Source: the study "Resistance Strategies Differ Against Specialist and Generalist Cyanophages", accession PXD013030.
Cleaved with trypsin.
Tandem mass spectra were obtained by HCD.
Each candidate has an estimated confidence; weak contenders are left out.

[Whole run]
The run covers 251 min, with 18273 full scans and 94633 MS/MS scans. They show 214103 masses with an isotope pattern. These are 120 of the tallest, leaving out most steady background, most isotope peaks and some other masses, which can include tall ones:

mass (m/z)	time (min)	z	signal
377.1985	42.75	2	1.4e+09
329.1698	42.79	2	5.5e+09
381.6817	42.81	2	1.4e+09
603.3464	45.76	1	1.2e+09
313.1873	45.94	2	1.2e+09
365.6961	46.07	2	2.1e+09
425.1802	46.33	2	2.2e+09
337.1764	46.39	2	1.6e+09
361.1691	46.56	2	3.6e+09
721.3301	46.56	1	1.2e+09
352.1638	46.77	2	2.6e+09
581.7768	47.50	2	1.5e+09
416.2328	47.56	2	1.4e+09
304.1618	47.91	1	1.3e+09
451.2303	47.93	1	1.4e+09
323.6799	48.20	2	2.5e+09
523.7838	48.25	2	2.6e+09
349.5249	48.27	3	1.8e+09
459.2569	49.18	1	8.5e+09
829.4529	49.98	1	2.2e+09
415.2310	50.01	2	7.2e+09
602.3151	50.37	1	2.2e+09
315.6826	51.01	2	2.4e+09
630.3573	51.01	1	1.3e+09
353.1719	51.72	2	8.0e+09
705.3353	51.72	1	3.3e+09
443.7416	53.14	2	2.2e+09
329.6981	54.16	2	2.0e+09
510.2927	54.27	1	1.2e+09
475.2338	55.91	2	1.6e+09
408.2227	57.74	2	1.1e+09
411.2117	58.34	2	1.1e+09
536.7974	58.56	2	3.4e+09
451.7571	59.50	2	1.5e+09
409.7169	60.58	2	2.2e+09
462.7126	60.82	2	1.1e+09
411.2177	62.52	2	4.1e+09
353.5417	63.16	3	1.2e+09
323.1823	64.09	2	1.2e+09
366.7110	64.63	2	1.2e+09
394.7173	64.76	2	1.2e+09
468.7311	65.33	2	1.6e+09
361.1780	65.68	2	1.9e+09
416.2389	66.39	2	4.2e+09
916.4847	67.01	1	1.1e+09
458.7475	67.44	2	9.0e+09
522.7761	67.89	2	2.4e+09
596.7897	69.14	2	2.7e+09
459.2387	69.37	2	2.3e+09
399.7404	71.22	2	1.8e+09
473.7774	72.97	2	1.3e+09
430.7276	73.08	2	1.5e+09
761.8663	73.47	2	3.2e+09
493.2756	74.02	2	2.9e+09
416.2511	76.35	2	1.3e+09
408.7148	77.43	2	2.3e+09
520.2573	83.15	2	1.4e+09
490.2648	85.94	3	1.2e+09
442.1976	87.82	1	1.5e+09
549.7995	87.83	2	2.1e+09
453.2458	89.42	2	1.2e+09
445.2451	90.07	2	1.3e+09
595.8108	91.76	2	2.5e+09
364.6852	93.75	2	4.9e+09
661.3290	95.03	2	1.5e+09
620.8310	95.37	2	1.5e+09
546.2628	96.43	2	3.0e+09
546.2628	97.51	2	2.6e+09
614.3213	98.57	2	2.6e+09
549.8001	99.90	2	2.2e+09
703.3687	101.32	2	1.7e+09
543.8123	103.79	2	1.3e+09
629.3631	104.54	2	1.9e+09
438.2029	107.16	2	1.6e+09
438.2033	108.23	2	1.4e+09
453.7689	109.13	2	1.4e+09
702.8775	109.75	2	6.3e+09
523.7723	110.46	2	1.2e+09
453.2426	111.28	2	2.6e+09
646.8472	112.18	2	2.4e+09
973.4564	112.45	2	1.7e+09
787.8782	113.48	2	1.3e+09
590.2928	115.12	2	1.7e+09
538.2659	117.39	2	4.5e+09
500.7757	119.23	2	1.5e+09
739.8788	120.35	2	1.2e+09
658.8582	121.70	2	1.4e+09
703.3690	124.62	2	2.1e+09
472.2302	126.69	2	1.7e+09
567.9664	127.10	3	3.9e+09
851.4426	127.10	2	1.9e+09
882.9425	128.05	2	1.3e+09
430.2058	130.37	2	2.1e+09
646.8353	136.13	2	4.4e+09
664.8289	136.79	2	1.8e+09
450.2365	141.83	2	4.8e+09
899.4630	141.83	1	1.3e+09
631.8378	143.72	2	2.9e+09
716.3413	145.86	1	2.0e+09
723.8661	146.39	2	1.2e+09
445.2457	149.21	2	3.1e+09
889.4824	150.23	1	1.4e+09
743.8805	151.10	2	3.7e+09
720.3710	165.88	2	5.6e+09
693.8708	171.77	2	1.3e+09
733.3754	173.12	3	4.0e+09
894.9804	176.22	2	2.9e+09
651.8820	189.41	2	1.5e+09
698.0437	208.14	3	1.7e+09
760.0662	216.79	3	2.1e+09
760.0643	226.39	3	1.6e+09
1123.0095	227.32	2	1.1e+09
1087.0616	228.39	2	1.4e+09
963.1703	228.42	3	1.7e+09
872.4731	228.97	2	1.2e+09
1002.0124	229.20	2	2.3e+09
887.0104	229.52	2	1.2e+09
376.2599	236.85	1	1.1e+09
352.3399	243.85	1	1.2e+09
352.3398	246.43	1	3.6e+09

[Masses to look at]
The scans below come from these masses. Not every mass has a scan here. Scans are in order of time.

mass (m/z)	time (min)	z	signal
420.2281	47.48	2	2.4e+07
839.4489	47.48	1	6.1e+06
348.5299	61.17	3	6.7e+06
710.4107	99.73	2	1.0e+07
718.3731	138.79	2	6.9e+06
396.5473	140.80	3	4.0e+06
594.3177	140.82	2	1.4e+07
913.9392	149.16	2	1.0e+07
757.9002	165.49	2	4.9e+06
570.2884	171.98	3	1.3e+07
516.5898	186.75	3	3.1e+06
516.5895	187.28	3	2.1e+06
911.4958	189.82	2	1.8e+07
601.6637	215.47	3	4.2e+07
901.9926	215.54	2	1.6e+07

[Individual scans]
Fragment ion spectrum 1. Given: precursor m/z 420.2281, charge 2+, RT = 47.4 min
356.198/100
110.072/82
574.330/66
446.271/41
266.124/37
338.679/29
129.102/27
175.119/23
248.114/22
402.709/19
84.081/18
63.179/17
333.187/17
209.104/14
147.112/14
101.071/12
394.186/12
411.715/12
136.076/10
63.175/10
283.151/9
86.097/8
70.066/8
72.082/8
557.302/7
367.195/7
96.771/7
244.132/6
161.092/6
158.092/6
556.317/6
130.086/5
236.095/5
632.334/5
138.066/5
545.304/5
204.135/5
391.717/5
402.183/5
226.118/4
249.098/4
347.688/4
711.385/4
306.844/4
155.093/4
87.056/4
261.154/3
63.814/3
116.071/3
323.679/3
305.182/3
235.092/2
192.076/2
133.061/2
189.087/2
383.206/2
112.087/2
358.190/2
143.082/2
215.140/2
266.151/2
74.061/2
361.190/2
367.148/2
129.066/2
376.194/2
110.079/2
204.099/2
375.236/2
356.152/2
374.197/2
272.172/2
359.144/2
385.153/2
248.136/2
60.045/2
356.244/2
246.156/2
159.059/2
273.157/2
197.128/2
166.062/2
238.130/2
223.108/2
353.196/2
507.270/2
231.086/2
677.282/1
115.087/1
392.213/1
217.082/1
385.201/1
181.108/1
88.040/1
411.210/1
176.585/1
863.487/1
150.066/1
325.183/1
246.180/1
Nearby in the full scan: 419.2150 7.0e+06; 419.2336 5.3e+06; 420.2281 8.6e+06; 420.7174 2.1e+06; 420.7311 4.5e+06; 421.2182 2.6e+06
Candidate sequences:
1. GAHQLSAR	firm
Annotation: Imm-S at 60.05 | Imm-L/I at 86.10 | a2+ at 101.07 | Imm-H at 110.07 | Imm-R-NH3 at 112.09 | b2+ at 129.07 | y1-NH3+ at 158.09 | y1+ at 175.12 | int(AH-CO) at 181.11 | int(AH) at 209.10 | a3+ at 238.13 | y2+ at 246.16 | b3-H2O+ at 248.11 | b3+ at 266.12 | y3+ at 333.19 | y6-NH3++ at 347.69 | y6++ at 356.20 | y7-NH3++ at 383.21 | y7++ at 391.72 | b4+ at 394.19 | parent-NH3++ at 411.72 | y4+ at 446.27 | b5+ at 507.27 | y5-H2O+ at 556.32 | y5-NH3+ at 557.30 | y5+ at 574.33 | y6+ at 711.39

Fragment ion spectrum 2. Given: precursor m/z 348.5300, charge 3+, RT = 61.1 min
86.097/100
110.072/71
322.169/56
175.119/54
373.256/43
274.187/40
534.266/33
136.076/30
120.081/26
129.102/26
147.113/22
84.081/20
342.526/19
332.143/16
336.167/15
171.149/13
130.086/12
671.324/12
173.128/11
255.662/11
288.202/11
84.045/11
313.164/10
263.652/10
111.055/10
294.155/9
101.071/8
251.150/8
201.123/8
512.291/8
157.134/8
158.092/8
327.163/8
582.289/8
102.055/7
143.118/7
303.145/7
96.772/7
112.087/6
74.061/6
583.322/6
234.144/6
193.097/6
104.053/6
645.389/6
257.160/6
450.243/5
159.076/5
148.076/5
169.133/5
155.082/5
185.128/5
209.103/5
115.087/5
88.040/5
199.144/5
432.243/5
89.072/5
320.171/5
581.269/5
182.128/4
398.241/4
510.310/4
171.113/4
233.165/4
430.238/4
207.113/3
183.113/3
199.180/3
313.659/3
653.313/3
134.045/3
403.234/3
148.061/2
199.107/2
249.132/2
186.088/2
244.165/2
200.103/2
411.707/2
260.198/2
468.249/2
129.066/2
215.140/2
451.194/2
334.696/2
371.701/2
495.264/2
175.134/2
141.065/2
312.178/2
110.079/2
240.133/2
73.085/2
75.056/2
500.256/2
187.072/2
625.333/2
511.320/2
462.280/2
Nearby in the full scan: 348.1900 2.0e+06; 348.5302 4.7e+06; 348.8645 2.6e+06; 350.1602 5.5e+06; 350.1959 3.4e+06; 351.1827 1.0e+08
Candidate sequences:
1. YRVDHVVR	firm
Annotation: Imm-D at 88.04 | Imm-H at 110.07 | Imm-R-NH3 at 112.09 | Imm-Y at 136.08 | y1-NH3+ at 158.09 | y1+ at 175.12 | y4++ at 255.66 | y2-NH3+ at 257.16 | y2+ at 274.19 | b2-NH3+ at 303.15 | b2+ at 320.17 | b5-H2O++ at 327.16 | b5++ at 336.17 | parent-H2O+++ at 342.53 | y3+ at 373.26 | y7-NH3++ at 432.24 | y4+ at 510.31 | b4+ at 534.27 | b5-H2O+ at 653.31 | b5+ at 671.32

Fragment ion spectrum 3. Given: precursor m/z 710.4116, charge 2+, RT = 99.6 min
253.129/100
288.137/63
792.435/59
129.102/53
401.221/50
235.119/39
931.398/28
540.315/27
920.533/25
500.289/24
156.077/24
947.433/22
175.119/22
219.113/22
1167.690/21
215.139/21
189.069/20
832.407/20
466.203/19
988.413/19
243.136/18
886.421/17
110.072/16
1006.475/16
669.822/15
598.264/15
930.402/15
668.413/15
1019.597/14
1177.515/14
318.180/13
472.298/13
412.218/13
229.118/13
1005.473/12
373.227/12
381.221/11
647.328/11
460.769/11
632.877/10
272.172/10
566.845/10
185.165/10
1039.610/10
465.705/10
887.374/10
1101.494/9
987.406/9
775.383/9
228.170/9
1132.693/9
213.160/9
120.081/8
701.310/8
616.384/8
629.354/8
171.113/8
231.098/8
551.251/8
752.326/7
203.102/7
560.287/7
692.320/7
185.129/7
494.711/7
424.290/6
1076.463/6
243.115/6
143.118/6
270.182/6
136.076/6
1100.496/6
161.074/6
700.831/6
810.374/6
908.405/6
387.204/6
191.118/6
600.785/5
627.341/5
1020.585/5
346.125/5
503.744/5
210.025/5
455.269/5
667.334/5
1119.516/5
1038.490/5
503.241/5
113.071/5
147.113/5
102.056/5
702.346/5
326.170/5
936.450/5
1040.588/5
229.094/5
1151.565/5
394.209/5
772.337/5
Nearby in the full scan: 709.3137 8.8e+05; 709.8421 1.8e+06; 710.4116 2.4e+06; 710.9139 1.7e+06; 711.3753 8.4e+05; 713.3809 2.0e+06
Candidate sequences:
1. GMVLVKPNSIKPH	firm
Annotation: Imm-H at 110.07 | y1+ at 156.08 | a2+ at 161.07 | b2+ at 189.07 | y2-H2O+ at 235.12 | y2+ at 253.13 | b3+ at 288.14 | a4+ at 373.23 | y3+ at 381.22 | b4+ at 401.22 | int(PNSI) at 412.22 | y8++ at 460.77 | a5+ at 472.30 | b5+ at 500.29 | int(PNSIK) at 540.32 | y10++ at 566.85 | y11++ at 616.38 | b12++ at 632.88 | y7+ at 792.44 | y8+ at 920.53 | y9+ at 1019.60 | y10+ at 1132.69 | b11+ at 1167.69

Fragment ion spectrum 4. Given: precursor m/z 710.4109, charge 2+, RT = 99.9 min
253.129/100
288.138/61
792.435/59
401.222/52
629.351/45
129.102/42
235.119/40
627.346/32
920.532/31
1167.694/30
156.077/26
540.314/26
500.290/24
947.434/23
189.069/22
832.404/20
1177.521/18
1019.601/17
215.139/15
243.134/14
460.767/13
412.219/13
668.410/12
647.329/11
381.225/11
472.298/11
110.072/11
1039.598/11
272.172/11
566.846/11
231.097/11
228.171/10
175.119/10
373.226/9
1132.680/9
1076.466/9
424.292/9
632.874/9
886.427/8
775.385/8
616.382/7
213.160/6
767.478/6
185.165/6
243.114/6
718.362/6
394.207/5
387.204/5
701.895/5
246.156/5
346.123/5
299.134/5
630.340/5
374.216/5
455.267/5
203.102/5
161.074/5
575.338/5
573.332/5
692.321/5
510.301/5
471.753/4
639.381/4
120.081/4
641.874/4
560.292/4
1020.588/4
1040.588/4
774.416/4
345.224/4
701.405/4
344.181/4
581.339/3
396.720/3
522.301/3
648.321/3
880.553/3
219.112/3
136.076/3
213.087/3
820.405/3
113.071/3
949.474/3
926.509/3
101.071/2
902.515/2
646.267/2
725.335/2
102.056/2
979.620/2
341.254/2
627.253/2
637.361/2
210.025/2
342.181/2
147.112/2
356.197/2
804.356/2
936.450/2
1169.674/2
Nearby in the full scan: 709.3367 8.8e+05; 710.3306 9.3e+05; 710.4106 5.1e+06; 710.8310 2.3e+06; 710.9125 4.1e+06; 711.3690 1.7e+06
The same precursor as scan 3 and at about the same time. Recurring here: that scan's y3+, y7+, y8+, y8++, y9+, y10+, y10++ and y11++.
Candidate sequences:
1. GMVLVKPNSIKPH	firm
Annotation: Imm-H at 110.07 | y1+ at 156.08 | a2+ at 161.07 | int(VL-CO) at 185.17 | b2+ at 189.07 | int(VL) at 213.16 | int(VK) at 228.17 | y2-H2O+ at 235.12 | y2+ at 253.13 | b3+ at 288.14 | int(PNS) at 299.13 | int(LVK) at 341.25 | a4+ at 373.23 | y3+ at 381.23 | y7++ at 396.72 | b4+ at 401.22 | int(PNSI) at 412.22 | y8++ at 460.77 | a5+ at 472.30 | b5+ at 500.29 | y9++ at 510.30 | int(PNSIK) at 540.31 | y10++ at 566.85 | b11-H2O++ at 575.34 | y5+ at 581.34 | y11++ at 616.38 | b12++ at 632.87 | parent-H2O++ at 701.41 | parent-NH3++ at 701.90 | y7+ at 792.44 | y8-H2O+ at 902.52 | y8+ at 920.53 | b9+ at 926.51 | y9+ at 1019.60 | b10+ at 1039.60 | y10+ at 1132.68 | b11+ at 1167.69

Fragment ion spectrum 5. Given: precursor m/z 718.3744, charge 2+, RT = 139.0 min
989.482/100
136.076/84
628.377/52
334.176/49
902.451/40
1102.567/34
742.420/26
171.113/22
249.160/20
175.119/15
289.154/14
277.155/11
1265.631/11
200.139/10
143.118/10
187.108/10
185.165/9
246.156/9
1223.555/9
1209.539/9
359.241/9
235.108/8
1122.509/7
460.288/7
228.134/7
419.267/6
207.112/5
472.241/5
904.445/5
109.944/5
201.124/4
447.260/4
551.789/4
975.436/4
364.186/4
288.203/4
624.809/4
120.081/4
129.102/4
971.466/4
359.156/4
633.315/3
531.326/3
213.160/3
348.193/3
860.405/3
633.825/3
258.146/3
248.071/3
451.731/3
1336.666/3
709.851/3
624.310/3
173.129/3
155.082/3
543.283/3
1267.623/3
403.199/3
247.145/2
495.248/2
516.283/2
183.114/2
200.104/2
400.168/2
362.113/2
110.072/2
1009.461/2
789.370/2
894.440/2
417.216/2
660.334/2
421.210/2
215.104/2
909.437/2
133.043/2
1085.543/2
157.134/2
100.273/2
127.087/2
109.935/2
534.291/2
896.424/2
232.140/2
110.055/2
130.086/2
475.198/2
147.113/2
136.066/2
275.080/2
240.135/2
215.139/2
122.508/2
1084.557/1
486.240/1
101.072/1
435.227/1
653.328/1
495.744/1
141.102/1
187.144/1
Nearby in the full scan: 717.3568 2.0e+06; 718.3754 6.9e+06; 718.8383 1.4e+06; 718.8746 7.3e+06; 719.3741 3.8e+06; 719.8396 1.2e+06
Candidate sequences:
1. IAYVSC(+57.02)NPATLAR	firm
Annotation: Imm-C(cam) at 133.04 | Imm-Y at 136.08 | a2+ at 157.13 | y1+ at 175.12 | int(VS) at 187.11 | int(TL-CO) at 187.14 | int(AY-CO) at 207.11 | int(TL) at 215.14 | int(AY) at 235.11 | y2+ at 246.16 | int(SC(+57.02)) at 248.07 | int(C(+57.02)N) at 275.08 | int(AYV) at 334.18 | b3+ at 348.19 | y3+ at 359.24 | int(SC(+57.02)N) at 362.11 | a4+ at 419.27 | int(AYVS) at 421.21 | b4+ at 447.26 | y8++ at 451.73 | y4+ at 460.29 | y9-H2O++ at 486.24 | y9++ at 495.25 | b5-H2O+ at 516.28 | y5+ at 531.33 | b5+ at 534.29 | y6+ at 628.38 | y7+ at 742.42 | y8+ at 902.45 | y9-H2O+ at 971.47 | y9+ at 989.48

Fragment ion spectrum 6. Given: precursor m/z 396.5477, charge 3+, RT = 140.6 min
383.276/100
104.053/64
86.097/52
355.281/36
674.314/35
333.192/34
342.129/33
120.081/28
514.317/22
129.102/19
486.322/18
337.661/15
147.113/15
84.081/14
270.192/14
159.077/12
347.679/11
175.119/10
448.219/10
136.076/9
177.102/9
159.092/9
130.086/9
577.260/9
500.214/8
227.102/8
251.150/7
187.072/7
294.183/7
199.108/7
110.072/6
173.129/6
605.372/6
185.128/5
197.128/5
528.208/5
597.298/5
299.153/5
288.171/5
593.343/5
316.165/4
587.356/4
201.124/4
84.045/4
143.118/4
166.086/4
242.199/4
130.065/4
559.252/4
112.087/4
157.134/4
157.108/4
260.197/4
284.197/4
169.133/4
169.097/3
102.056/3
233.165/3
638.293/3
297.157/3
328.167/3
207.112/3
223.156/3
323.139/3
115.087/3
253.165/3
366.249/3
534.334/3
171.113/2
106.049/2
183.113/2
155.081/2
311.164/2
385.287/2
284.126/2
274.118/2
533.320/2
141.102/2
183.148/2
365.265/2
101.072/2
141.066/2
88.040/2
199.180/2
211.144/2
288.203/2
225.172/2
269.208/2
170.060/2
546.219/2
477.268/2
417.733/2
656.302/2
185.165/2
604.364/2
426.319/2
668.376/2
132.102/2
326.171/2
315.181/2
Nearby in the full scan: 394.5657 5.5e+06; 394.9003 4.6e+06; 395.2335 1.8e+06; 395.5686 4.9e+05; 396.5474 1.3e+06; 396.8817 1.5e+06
Candidate sequences:
1. RLLMPEDWK	firm
Annotation: Imm-E-H2O at 84.05 | Imm-K-NH3 at 84.08 | Imm-L/I at 86.10 | Imm-D at 88.04 | Imm-E at 102.06 | Imm-M at 104.05 | Imm-R-NH3 at 112.09 | y1-H2O+ at 129.10 | y1-NH3+ at 130.09 | y1+ at 147.11 | Imm-W at 159.09 | int(PE-CO) at 199.11 | int(PE) at 227.10 | a2+ at 242.20 | b2-NH3+ at 253.17 | b2+ at 270.19 | y2-H2O+ at 315.18 | y2-NH3+ at 316.17 | y2+ at 333.19 | y5++ at 337.66 | int(PED) at 342.13 | a3+ at 355.28 | b3-H2O+ at 365.27 | b3-NH3+ at 366.25 | b3+ at 383.28 | y3+ at 448.22 | a4+ at 486.32 | b4+ at 514.32 | int(PEDW) at 528.21 | y4-H2O+ at 559.25 | y4+ at 577.26 | y5-H2O+ at 656.30 | y5+ at 674.31

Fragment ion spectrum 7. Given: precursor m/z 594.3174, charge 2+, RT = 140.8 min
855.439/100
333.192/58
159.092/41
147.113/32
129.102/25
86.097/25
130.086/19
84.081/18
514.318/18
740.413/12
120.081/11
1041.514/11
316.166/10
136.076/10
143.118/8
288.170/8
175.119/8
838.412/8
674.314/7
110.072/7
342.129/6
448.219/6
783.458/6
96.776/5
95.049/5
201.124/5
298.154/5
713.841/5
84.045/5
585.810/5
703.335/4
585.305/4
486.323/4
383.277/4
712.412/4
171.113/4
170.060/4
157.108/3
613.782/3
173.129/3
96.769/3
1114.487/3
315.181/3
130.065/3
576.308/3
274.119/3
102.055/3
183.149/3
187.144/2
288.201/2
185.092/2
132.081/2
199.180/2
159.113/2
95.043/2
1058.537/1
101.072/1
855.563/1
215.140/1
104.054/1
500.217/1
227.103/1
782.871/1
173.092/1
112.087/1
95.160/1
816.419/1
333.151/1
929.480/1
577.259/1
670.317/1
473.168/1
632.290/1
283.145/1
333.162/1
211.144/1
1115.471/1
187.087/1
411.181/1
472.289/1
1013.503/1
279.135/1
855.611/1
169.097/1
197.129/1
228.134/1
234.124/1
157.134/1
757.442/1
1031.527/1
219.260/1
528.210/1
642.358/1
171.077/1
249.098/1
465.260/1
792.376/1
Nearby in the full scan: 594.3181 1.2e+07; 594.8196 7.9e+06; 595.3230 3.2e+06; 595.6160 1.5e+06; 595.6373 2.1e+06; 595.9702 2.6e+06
Same neutral mass as scan 6, in a different charge state and at about the same time. Shared peaks include that scan's b3+, b4+, y1+, y2+, y3+, y4+ and y5+.
Candidate sequences:
1. RLLMPEDWK	firm
Annotation: Imm-E-H2O at 84.05 | Imm-K-NH3 at 84.08 | Imm-L/I at 86.10 | Imm-E at 102.06 | Imm-M at 104.05 | Imm-R-NH3 at 112.09 | y1-H2O+ at 129.10 | y1-NH3+ at 130.09 | y1+ at 147.11 | Imm-W at 159.09 | int(PE) at 227.10 | y2-H2O+ at 315.18 | y2-NH3+ at 316.17 | y2+ at 333.19 | int(PED) at 342.13 | b3+ at 383.28 | y3+ at 448.22 | int(MPED) at 473.17 | a4+ at 486.32 | b4+ at 514.32 | int(PEDW) at 528.21 | y4+ at 577.26 | parent-H2O++ at 585.31 | parent-H2O++ isotope at 585.81 | y5+ at 674.31 | b6+ at 740.41 | b7-NH3+ at 838.41 | b7+ at 855.44 | y8-H2O+ at 1013.50 | y8+ at 1031.53 | b8+ at 1041.51

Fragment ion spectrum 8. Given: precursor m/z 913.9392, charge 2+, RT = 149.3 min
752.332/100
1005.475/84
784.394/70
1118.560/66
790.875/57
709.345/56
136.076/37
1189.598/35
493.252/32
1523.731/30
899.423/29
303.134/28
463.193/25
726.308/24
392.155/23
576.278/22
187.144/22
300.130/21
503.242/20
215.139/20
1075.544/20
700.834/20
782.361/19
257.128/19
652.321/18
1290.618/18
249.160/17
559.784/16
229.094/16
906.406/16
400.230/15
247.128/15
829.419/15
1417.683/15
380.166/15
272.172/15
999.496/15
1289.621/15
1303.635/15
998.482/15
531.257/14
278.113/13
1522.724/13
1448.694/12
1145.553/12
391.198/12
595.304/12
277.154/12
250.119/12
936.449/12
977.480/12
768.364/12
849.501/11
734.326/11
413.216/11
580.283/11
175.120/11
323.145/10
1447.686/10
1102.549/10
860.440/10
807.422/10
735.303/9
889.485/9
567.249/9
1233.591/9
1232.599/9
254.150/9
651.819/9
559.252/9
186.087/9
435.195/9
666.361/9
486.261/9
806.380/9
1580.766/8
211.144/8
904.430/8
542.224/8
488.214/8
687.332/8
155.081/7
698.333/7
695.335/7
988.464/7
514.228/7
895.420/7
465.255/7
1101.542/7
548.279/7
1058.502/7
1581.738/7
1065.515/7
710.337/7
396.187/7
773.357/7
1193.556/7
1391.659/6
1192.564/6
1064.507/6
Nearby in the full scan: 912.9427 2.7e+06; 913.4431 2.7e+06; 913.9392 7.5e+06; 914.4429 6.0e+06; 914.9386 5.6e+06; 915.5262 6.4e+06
Candidate sequences:
1. ANHGISGDPGVIANNYID	firm
Annotation: Imm-Y at 136.08 | int(PG) at 155.08 | b2+ at 186.09 | int(NN) at 229.09 | y2+ at 247.13 | int(YI-CO) at 249.16 | int(NY-CO) at 250.12 | int(PGV) at 254.15 | int(YI) at 277.15 | int(NY) at 278.11 | int(ANN) at 300.13 | b3+ at 323.15 | b4+ at 380.17 | int(NYI) at 391.20 | int(NNY) at 392.16 | int(IANN) at 413.22 | int(ANNY) at 463.19 | a5+ at 465.26 | b5+ at 493.25 | b11++ at 503.24 | b12++ at 559.78 | b6+ at 580.28 | b13++ at 595.30 | b14++ at 652.32 | b15-NH3++ at 700.83 | b15++ at 709.35 | b8-H2O+ at 734.33 | b8-NH3+ at 735.30 | b8+ at 752.33 | b16-NH3++ at 782.36 | b16++ at 790.88 | b10+ at 906.41 | a11+ at 977.48 | b11+ at 1005.48 | y10+ at 1075.54 | b12-NH3+ at 1101.54 | b12+ at 1118.56 | b13+ at 1189.60 | b14+ at 1303.64 | b15+ at 1417.68

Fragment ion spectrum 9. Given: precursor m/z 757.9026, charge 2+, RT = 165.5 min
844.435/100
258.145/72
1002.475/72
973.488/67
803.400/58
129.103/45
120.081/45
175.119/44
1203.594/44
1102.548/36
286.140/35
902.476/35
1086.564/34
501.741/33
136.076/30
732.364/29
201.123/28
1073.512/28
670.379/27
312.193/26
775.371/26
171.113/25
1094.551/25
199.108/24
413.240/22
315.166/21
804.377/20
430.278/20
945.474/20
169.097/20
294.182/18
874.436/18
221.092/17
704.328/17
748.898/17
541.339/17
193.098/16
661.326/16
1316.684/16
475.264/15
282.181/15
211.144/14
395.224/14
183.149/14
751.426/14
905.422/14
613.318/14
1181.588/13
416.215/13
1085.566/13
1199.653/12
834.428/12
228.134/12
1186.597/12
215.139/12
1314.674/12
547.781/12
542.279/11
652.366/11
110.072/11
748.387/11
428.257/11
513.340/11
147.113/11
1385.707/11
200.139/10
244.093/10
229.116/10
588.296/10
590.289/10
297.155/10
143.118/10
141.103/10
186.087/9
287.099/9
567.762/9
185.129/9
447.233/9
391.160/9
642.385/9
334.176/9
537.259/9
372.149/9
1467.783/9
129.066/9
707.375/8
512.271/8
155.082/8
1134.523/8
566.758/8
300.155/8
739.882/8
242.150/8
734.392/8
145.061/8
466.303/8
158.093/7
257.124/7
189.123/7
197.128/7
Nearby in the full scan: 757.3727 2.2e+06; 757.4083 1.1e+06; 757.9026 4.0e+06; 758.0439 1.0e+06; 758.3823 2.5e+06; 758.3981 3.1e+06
Candidate sequences: no peptide assigned

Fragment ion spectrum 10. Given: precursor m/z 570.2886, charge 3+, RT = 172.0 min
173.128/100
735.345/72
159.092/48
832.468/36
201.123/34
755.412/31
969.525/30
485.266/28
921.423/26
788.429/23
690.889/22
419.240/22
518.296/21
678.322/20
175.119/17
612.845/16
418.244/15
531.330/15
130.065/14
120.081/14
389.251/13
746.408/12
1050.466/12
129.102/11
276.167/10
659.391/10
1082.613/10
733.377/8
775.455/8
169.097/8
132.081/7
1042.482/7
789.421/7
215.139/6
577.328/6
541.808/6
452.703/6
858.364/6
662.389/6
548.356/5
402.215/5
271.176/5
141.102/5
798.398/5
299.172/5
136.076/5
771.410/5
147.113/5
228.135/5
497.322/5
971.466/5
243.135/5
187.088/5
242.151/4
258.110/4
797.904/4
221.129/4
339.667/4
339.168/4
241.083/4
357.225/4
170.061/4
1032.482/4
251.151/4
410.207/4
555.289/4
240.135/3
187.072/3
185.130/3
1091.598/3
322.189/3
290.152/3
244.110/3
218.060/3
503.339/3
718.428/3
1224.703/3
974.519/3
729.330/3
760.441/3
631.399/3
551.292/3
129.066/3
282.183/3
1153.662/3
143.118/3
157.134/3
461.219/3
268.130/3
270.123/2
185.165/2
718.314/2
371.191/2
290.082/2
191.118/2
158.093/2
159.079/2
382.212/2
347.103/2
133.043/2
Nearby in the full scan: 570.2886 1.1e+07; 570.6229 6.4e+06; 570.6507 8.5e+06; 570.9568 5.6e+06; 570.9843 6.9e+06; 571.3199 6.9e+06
Candidate sequences: unidentified

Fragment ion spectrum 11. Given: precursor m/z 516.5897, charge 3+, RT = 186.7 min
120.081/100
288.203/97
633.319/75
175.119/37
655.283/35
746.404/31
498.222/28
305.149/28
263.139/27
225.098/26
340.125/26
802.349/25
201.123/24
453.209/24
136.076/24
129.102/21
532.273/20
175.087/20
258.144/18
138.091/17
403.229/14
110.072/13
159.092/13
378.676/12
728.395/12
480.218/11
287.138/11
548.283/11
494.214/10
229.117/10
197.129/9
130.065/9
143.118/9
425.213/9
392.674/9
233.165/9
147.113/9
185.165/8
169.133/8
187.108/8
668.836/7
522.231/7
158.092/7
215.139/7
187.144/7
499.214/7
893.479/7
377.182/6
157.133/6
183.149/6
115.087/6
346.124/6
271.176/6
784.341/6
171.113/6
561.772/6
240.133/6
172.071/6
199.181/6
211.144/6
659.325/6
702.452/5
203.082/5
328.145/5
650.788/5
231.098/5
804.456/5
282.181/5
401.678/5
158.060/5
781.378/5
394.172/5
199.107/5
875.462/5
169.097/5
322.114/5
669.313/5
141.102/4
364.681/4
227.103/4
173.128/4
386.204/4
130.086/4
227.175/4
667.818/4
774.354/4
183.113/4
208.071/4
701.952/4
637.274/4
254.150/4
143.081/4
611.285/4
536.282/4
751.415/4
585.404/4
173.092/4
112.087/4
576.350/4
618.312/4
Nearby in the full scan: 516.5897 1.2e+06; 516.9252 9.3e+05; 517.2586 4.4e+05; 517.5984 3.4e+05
Candidate sequences:
1. SHDLW(+15.99)FLTEDIR	good
Annotation: Imm-H at 110.07 | Imm-R-NH3 at 112.09 | Imm-F at 120.08 | y1-NH3+ at 158.09 | Imm-W at 159.09 | y1+ at 175.12 | int(LT-CO) at 187.14 | int(LT-H2O) at 197.13 | int(DL-CO) at 201.12 | int(LT) at 215.14 | b2+ at 225.10 | int(DL) at 229.12 | int(TE) at 231.10 | y2-NH3+ at 271.18 | y2+ at 288.20 | b3-H2O+ at 322.11 | b5++ at 328.15 | b3+ at 340.13 | int(TED) at 346.12 | y3-NH3+ at 386.20 | b6-H2O++ at 392.67 | b6++ at 401.68 | y3+ at 403.23 | a4+ at 425.21 | b4+ at 453.21 | y4+ at 532.27 | y5+ at 633.32 | b5-H2O+ at 637.27 | b5+ at 655.28 | y6-H2O+ at 728.40 | y6+ at 746.40 | a6+ at 774.35 | b6-H2O+ at 784.34 | b6+ at 802.35 | y7-H2O+ at 875.46 | y7+ at 893.48

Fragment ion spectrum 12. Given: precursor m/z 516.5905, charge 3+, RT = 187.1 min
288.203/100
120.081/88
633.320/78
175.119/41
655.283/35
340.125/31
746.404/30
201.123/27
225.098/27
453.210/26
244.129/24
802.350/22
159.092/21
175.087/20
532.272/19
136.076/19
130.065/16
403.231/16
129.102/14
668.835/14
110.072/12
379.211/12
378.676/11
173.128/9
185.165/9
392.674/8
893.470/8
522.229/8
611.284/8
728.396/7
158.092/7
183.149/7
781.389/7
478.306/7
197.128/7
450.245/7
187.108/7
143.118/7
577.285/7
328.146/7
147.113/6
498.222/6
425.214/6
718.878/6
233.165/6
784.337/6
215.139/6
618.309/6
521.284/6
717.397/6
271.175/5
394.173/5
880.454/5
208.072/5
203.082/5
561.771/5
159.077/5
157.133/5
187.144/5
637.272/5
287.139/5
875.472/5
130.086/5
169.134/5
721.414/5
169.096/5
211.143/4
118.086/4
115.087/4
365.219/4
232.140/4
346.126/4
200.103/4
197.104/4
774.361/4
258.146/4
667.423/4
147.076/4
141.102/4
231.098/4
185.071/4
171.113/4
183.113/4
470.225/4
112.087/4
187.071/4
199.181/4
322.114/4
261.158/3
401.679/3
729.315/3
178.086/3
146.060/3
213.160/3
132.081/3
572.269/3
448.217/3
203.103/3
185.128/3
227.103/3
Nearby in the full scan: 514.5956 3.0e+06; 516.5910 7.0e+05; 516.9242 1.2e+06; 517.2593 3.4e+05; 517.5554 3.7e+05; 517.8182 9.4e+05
Same precursor as scan 11 and at about the same time. Recurring here: that scan's b6++, y1+, y2+, y3+, y4+, y5+, y6+ and y7+.
Candidate sequences:
1. SHDLW(+15.99)FLTEDIR	good
Annotation: Imm-H at 110.07 | Imm-R-NH3 at 112.09 | Imm-F at 120.08 | y1-NH3+ at 158.09 | Imm-W at 159.09 | y1+ at 175.12 | int(LT-CO) at 187.14 | a2+ at 197.10 | int(LT-H2O) at 197.13 | int(TE-CO) at 203.10 | int(LT) at 215.14 | b2+ at 225.10 | int(TE) at 231.10 | int(FL-CO) at 233.17 | int(FL) at 261.16 | y2-NH3+ at 271.18 | y2+ at 288.20 | b3-H2O+ at 322.11 | b5++ at 328.15 | b3+ at 340.13 | int(TED) at 346.13 | b6-H2O++ at 392.67 | b6++ at 401.68 | y3+ at 403.23 | a4+ at 425.21 | b4+ at 453.21 | y4+ at 532.27 | y5+ at 633.32 | b5-H2O+ at 637.27 | b5+ at 655.28 | y6-H2O+ at 728.40 | y6+ at 746.40 | a6+ at 774.36 | b6-H2O+ at 784.34 | b6+ at 802.35 | y7+ at 893.47

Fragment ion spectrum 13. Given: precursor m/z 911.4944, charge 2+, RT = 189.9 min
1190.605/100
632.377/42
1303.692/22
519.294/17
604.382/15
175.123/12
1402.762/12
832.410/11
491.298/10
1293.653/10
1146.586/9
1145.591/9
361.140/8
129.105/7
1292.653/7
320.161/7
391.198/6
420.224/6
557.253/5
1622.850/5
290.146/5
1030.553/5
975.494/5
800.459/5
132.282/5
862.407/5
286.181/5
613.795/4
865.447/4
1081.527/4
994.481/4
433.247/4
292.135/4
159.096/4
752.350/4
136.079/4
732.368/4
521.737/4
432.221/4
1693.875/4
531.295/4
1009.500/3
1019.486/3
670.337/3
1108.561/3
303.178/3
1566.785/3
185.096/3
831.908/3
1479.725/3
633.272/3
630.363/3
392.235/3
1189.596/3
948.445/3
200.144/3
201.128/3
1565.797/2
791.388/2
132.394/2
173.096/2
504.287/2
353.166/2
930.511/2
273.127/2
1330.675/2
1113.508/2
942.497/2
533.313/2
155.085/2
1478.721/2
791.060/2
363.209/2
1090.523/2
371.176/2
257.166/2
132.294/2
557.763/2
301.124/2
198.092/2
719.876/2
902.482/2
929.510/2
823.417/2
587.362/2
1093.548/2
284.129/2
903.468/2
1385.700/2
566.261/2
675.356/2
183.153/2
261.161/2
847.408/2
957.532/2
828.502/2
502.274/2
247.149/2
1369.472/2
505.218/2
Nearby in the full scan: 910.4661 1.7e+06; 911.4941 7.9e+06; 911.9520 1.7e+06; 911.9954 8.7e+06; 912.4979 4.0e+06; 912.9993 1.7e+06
Candidate sequences:
1. KAGYVIPVEISVFEDR	firm
Annotation: b3+ at 257.17 | y2+ at 290.15 | int(GYV) at 320.16 | int(AGYV) at 391.20 | b4+ at 420.22 | int(GYVI) at 433.25 | a5+ at 491.30 | b5-NH3+ at 502.27 | b5+ at 519.29 | y4+ at 566.26 | a6+ at 604.38 | b6+ at 632.38 | y6+ at 752.35 | b8+ at 828.50 | y7+ at 865.45 | parent-H2O++ at 902.48 | b9+ at 957.53 | y8+ at 994.48 | y9+ at 1093.55 | y10+ at 1190.61 | y11+ at 1303.69 | y12+ at 1402.76 | y13+ at 1565.80 | y14+ at 1622.85 | y15+ at 1693.88

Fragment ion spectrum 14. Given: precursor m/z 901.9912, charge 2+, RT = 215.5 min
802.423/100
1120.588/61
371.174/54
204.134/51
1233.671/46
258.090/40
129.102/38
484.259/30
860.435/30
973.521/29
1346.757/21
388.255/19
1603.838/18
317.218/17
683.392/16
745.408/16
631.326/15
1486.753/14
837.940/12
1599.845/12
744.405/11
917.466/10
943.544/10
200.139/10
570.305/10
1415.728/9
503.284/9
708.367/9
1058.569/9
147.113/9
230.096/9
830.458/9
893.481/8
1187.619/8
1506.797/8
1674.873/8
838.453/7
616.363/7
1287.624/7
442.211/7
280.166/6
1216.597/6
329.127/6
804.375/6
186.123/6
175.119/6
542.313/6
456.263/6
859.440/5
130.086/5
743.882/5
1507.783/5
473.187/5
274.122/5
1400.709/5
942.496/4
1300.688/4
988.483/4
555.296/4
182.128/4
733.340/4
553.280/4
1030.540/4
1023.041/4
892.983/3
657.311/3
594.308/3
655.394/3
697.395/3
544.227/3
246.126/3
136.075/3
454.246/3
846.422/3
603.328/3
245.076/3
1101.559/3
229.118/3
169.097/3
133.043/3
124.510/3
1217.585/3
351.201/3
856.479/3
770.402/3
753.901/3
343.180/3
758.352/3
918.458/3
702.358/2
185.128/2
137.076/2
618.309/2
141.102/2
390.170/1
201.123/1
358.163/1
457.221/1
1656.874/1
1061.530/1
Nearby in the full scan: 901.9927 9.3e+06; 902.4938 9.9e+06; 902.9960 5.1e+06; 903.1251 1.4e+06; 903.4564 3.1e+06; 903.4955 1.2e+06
Candidate sequences:
1. KAPC(+57.02)IIFIDELDAIGK	firm
Annotation: y1-H2O+ at 129.10 | y1-NH3+ at 130.09 | Imm-C(cam) at 133.04 | int(AP-CO) at 141.10 | y1+ at 147.11 | int(AP) at 169.10 | b2-H2O+ at 182.13 | int(AI) at 185.13 | y2-H2O+ at 186.12 | b2+ at 200.14 | int(ID-CO) at 201.12 | y2+ at 204.13 | int(ID) at 229.12 | int(PC(+57.02)-CO) at 230.10 | int(DE) at 245.08 | int(C(+57.02)I-CO) at 246.13 | int(PC(+57.02)) at 258.09 | int(C(+57.02)I) at 274.12 | b3-NH3+ at 280.17 | y3+ at 317.22 | int(APC(+57.02)) at 329.13 | int(IDE) at 358.16 | int(PC(+57.02)I) at 371.17 | y4+ at 388.26 | int(APC(+57.02)I) at 442.21 | b4+ at 457.22 | int(DELD) at 473.19 | int(PC(+57.02)II) at 484.26 | y5+ at 503.28 | a5+ at 542.31 | b5-NH3+ at 553.28 | b5+ at 570.31 | b10++ at 594.31 | y6+ at 616.36 | int(PC(+57.02)IIF) at 631.33 | a6+ at 655.39 | b6+ at 683.39 | b12++ at 708.37 | b13++ at 743.88 | y7+ at 745.41 | y13++ at 753.90 | y14++ at 802.42 | b7+ at 830.46 | y15++ at 837.94 | y8+ at 860.44 | parent-H2O++ at 892.98 | parent-NH3++ at 893.48 | b8+ at 943.54 | y9+ at 973.52 | b9+ at 1058.57 | y10+ at 1120.59 | b10+ at 1187.62 | y11+ at 1233.67 | b11+ at 1300.69 | y12+ at 1346.76 | b12+ at 1415.73 | b13+ at 1486.75 | y13+ at 1506.80 | b14+ at 1599.85 | y14+ at 1603.84 | b15+ at 1656.87 | y15+ at 1674.87

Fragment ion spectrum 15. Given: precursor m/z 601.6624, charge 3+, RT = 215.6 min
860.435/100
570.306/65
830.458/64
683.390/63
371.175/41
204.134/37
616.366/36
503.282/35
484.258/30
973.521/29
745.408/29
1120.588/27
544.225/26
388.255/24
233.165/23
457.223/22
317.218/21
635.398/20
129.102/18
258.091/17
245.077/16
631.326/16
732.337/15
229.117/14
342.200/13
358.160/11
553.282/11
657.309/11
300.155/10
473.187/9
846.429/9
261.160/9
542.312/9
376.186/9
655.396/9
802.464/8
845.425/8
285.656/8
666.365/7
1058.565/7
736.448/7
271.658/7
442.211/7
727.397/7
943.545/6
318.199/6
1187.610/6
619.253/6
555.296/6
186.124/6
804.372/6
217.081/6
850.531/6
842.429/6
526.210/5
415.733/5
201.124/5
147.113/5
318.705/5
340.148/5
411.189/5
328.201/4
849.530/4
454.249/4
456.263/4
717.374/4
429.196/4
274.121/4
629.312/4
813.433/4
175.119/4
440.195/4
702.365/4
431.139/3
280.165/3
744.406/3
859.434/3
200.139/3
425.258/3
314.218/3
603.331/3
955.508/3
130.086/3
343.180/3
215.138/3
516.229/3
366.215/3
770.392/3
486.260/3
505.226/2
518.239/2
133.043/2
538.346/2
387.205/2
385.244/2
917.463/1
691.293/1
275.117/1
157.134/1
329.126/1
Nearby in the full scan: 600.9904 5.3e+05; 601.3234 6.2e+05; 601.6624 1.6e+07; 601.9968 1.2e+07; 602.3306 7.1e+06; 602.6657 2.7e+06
The same neutral mass as scan 14, in a different charge state and at about the same time. The peaks in common include that scan's y3+, y4+, y5+, y6+, y7+, y8+, y9+ and y10+.
Candidate sequences:
1. KAPC(+57.02)IIFIDELDAIGK	firm
Annotation: y1-H2O+ at 129.10 | y1-NH3+ at 130.09 | Imm-C(cam) at 133.04 | y1+ at 147.11 | y2-H2O+ at 186.12 | b2+ at 200.14 | y2+ at 204.13 | int(DE-CO) at 217.08 | b4++ at 229.12 | int(IF-CO) at 233.17 | int(DE) at 245.08 | int(PC(+57.02)) at 258.09 | int(IF) at 261.16 | int(C(+57.02)I) at 274.12 | b3-NH3+ at 280.17 | b5++ at 285.66 | int(LDA) at 300.16 | y3+ at 317.22 | int(APC(+57.02)) at 329.13 | int(IDE-H2O) at 340.15 | b6++ at 342.20 | int(IDE) at 358.16 | int(PC(+57.02)I) at 371.18 | int(FID) at 376.19 | int(C(+57.02)II) at 387.21 | y4+ at 388.26 | b7++ at 415.73 | int(ELDA) at 429.20 | b4-NH3+ at 440.20 | int(APC(+57.02)I) at 442.21 | b4+ at 457.22 | int(DELD) at 473.19 | int(PC(+57.02)II) at 484.26 | y5-NH3+ at 486.26 | y5+ at 503.28 | int(FIDE) at 505.23 | a5+ at 542.31 | b5-NH3+ at 553.28 | b5+ at 570.31 | y6+ at 616.37 | int(PC(+57.02)IIF) at 631.33 | a6+ at 655.40 | b6-NH3+ at 666.37 | b6+ at 683.39 | y7-H2O+ at 727.40 | int(PC(+57.02)IIFI) at 744.41 | y7+ at 745.41 | a7+ at 802.46 | b7-NH3+ at 813.43 | b7+ at 830.46 | y8-H2O+ at 842.43 | y8+ at 860.44 | b8+ at 943.55 | y9-H2O+ at 955.51 | y9+ at 973.52 | b9+ at 1058.57 | y10+ at 1120.59 | b10+ at 1187.61

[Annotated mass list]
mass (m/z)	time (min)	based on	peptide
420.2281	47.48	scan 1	GAHQLSAR
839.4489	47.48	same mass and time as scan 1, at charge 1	GAHQLSAR
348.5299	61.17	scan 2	YRVDHVVR
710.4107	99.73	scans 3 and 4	GMVLVKPNSIKPH
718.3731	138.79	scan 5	IAYVSC(+57.02)NPATLAR
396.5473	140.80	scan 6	RLLMPEDWK
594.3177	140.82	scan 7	RLLMPEDWK
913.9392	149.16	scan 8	ANHGISGDPGVIANNYID
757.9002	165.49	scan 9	unlabelled
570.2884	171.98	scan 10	unlabelled
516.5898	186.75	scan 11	SHDLW(+15.99)FLTEDIR
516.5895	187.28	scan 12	SHDLW(+15.99)FLTEDIR
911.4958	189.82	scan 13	KAGYVIPVEISVFEDR
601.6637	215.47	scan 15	KAPC(+57.02)IIFIDELDAIGK
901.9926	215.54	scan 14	KAPC(+57.02)IIFIDELDAIGK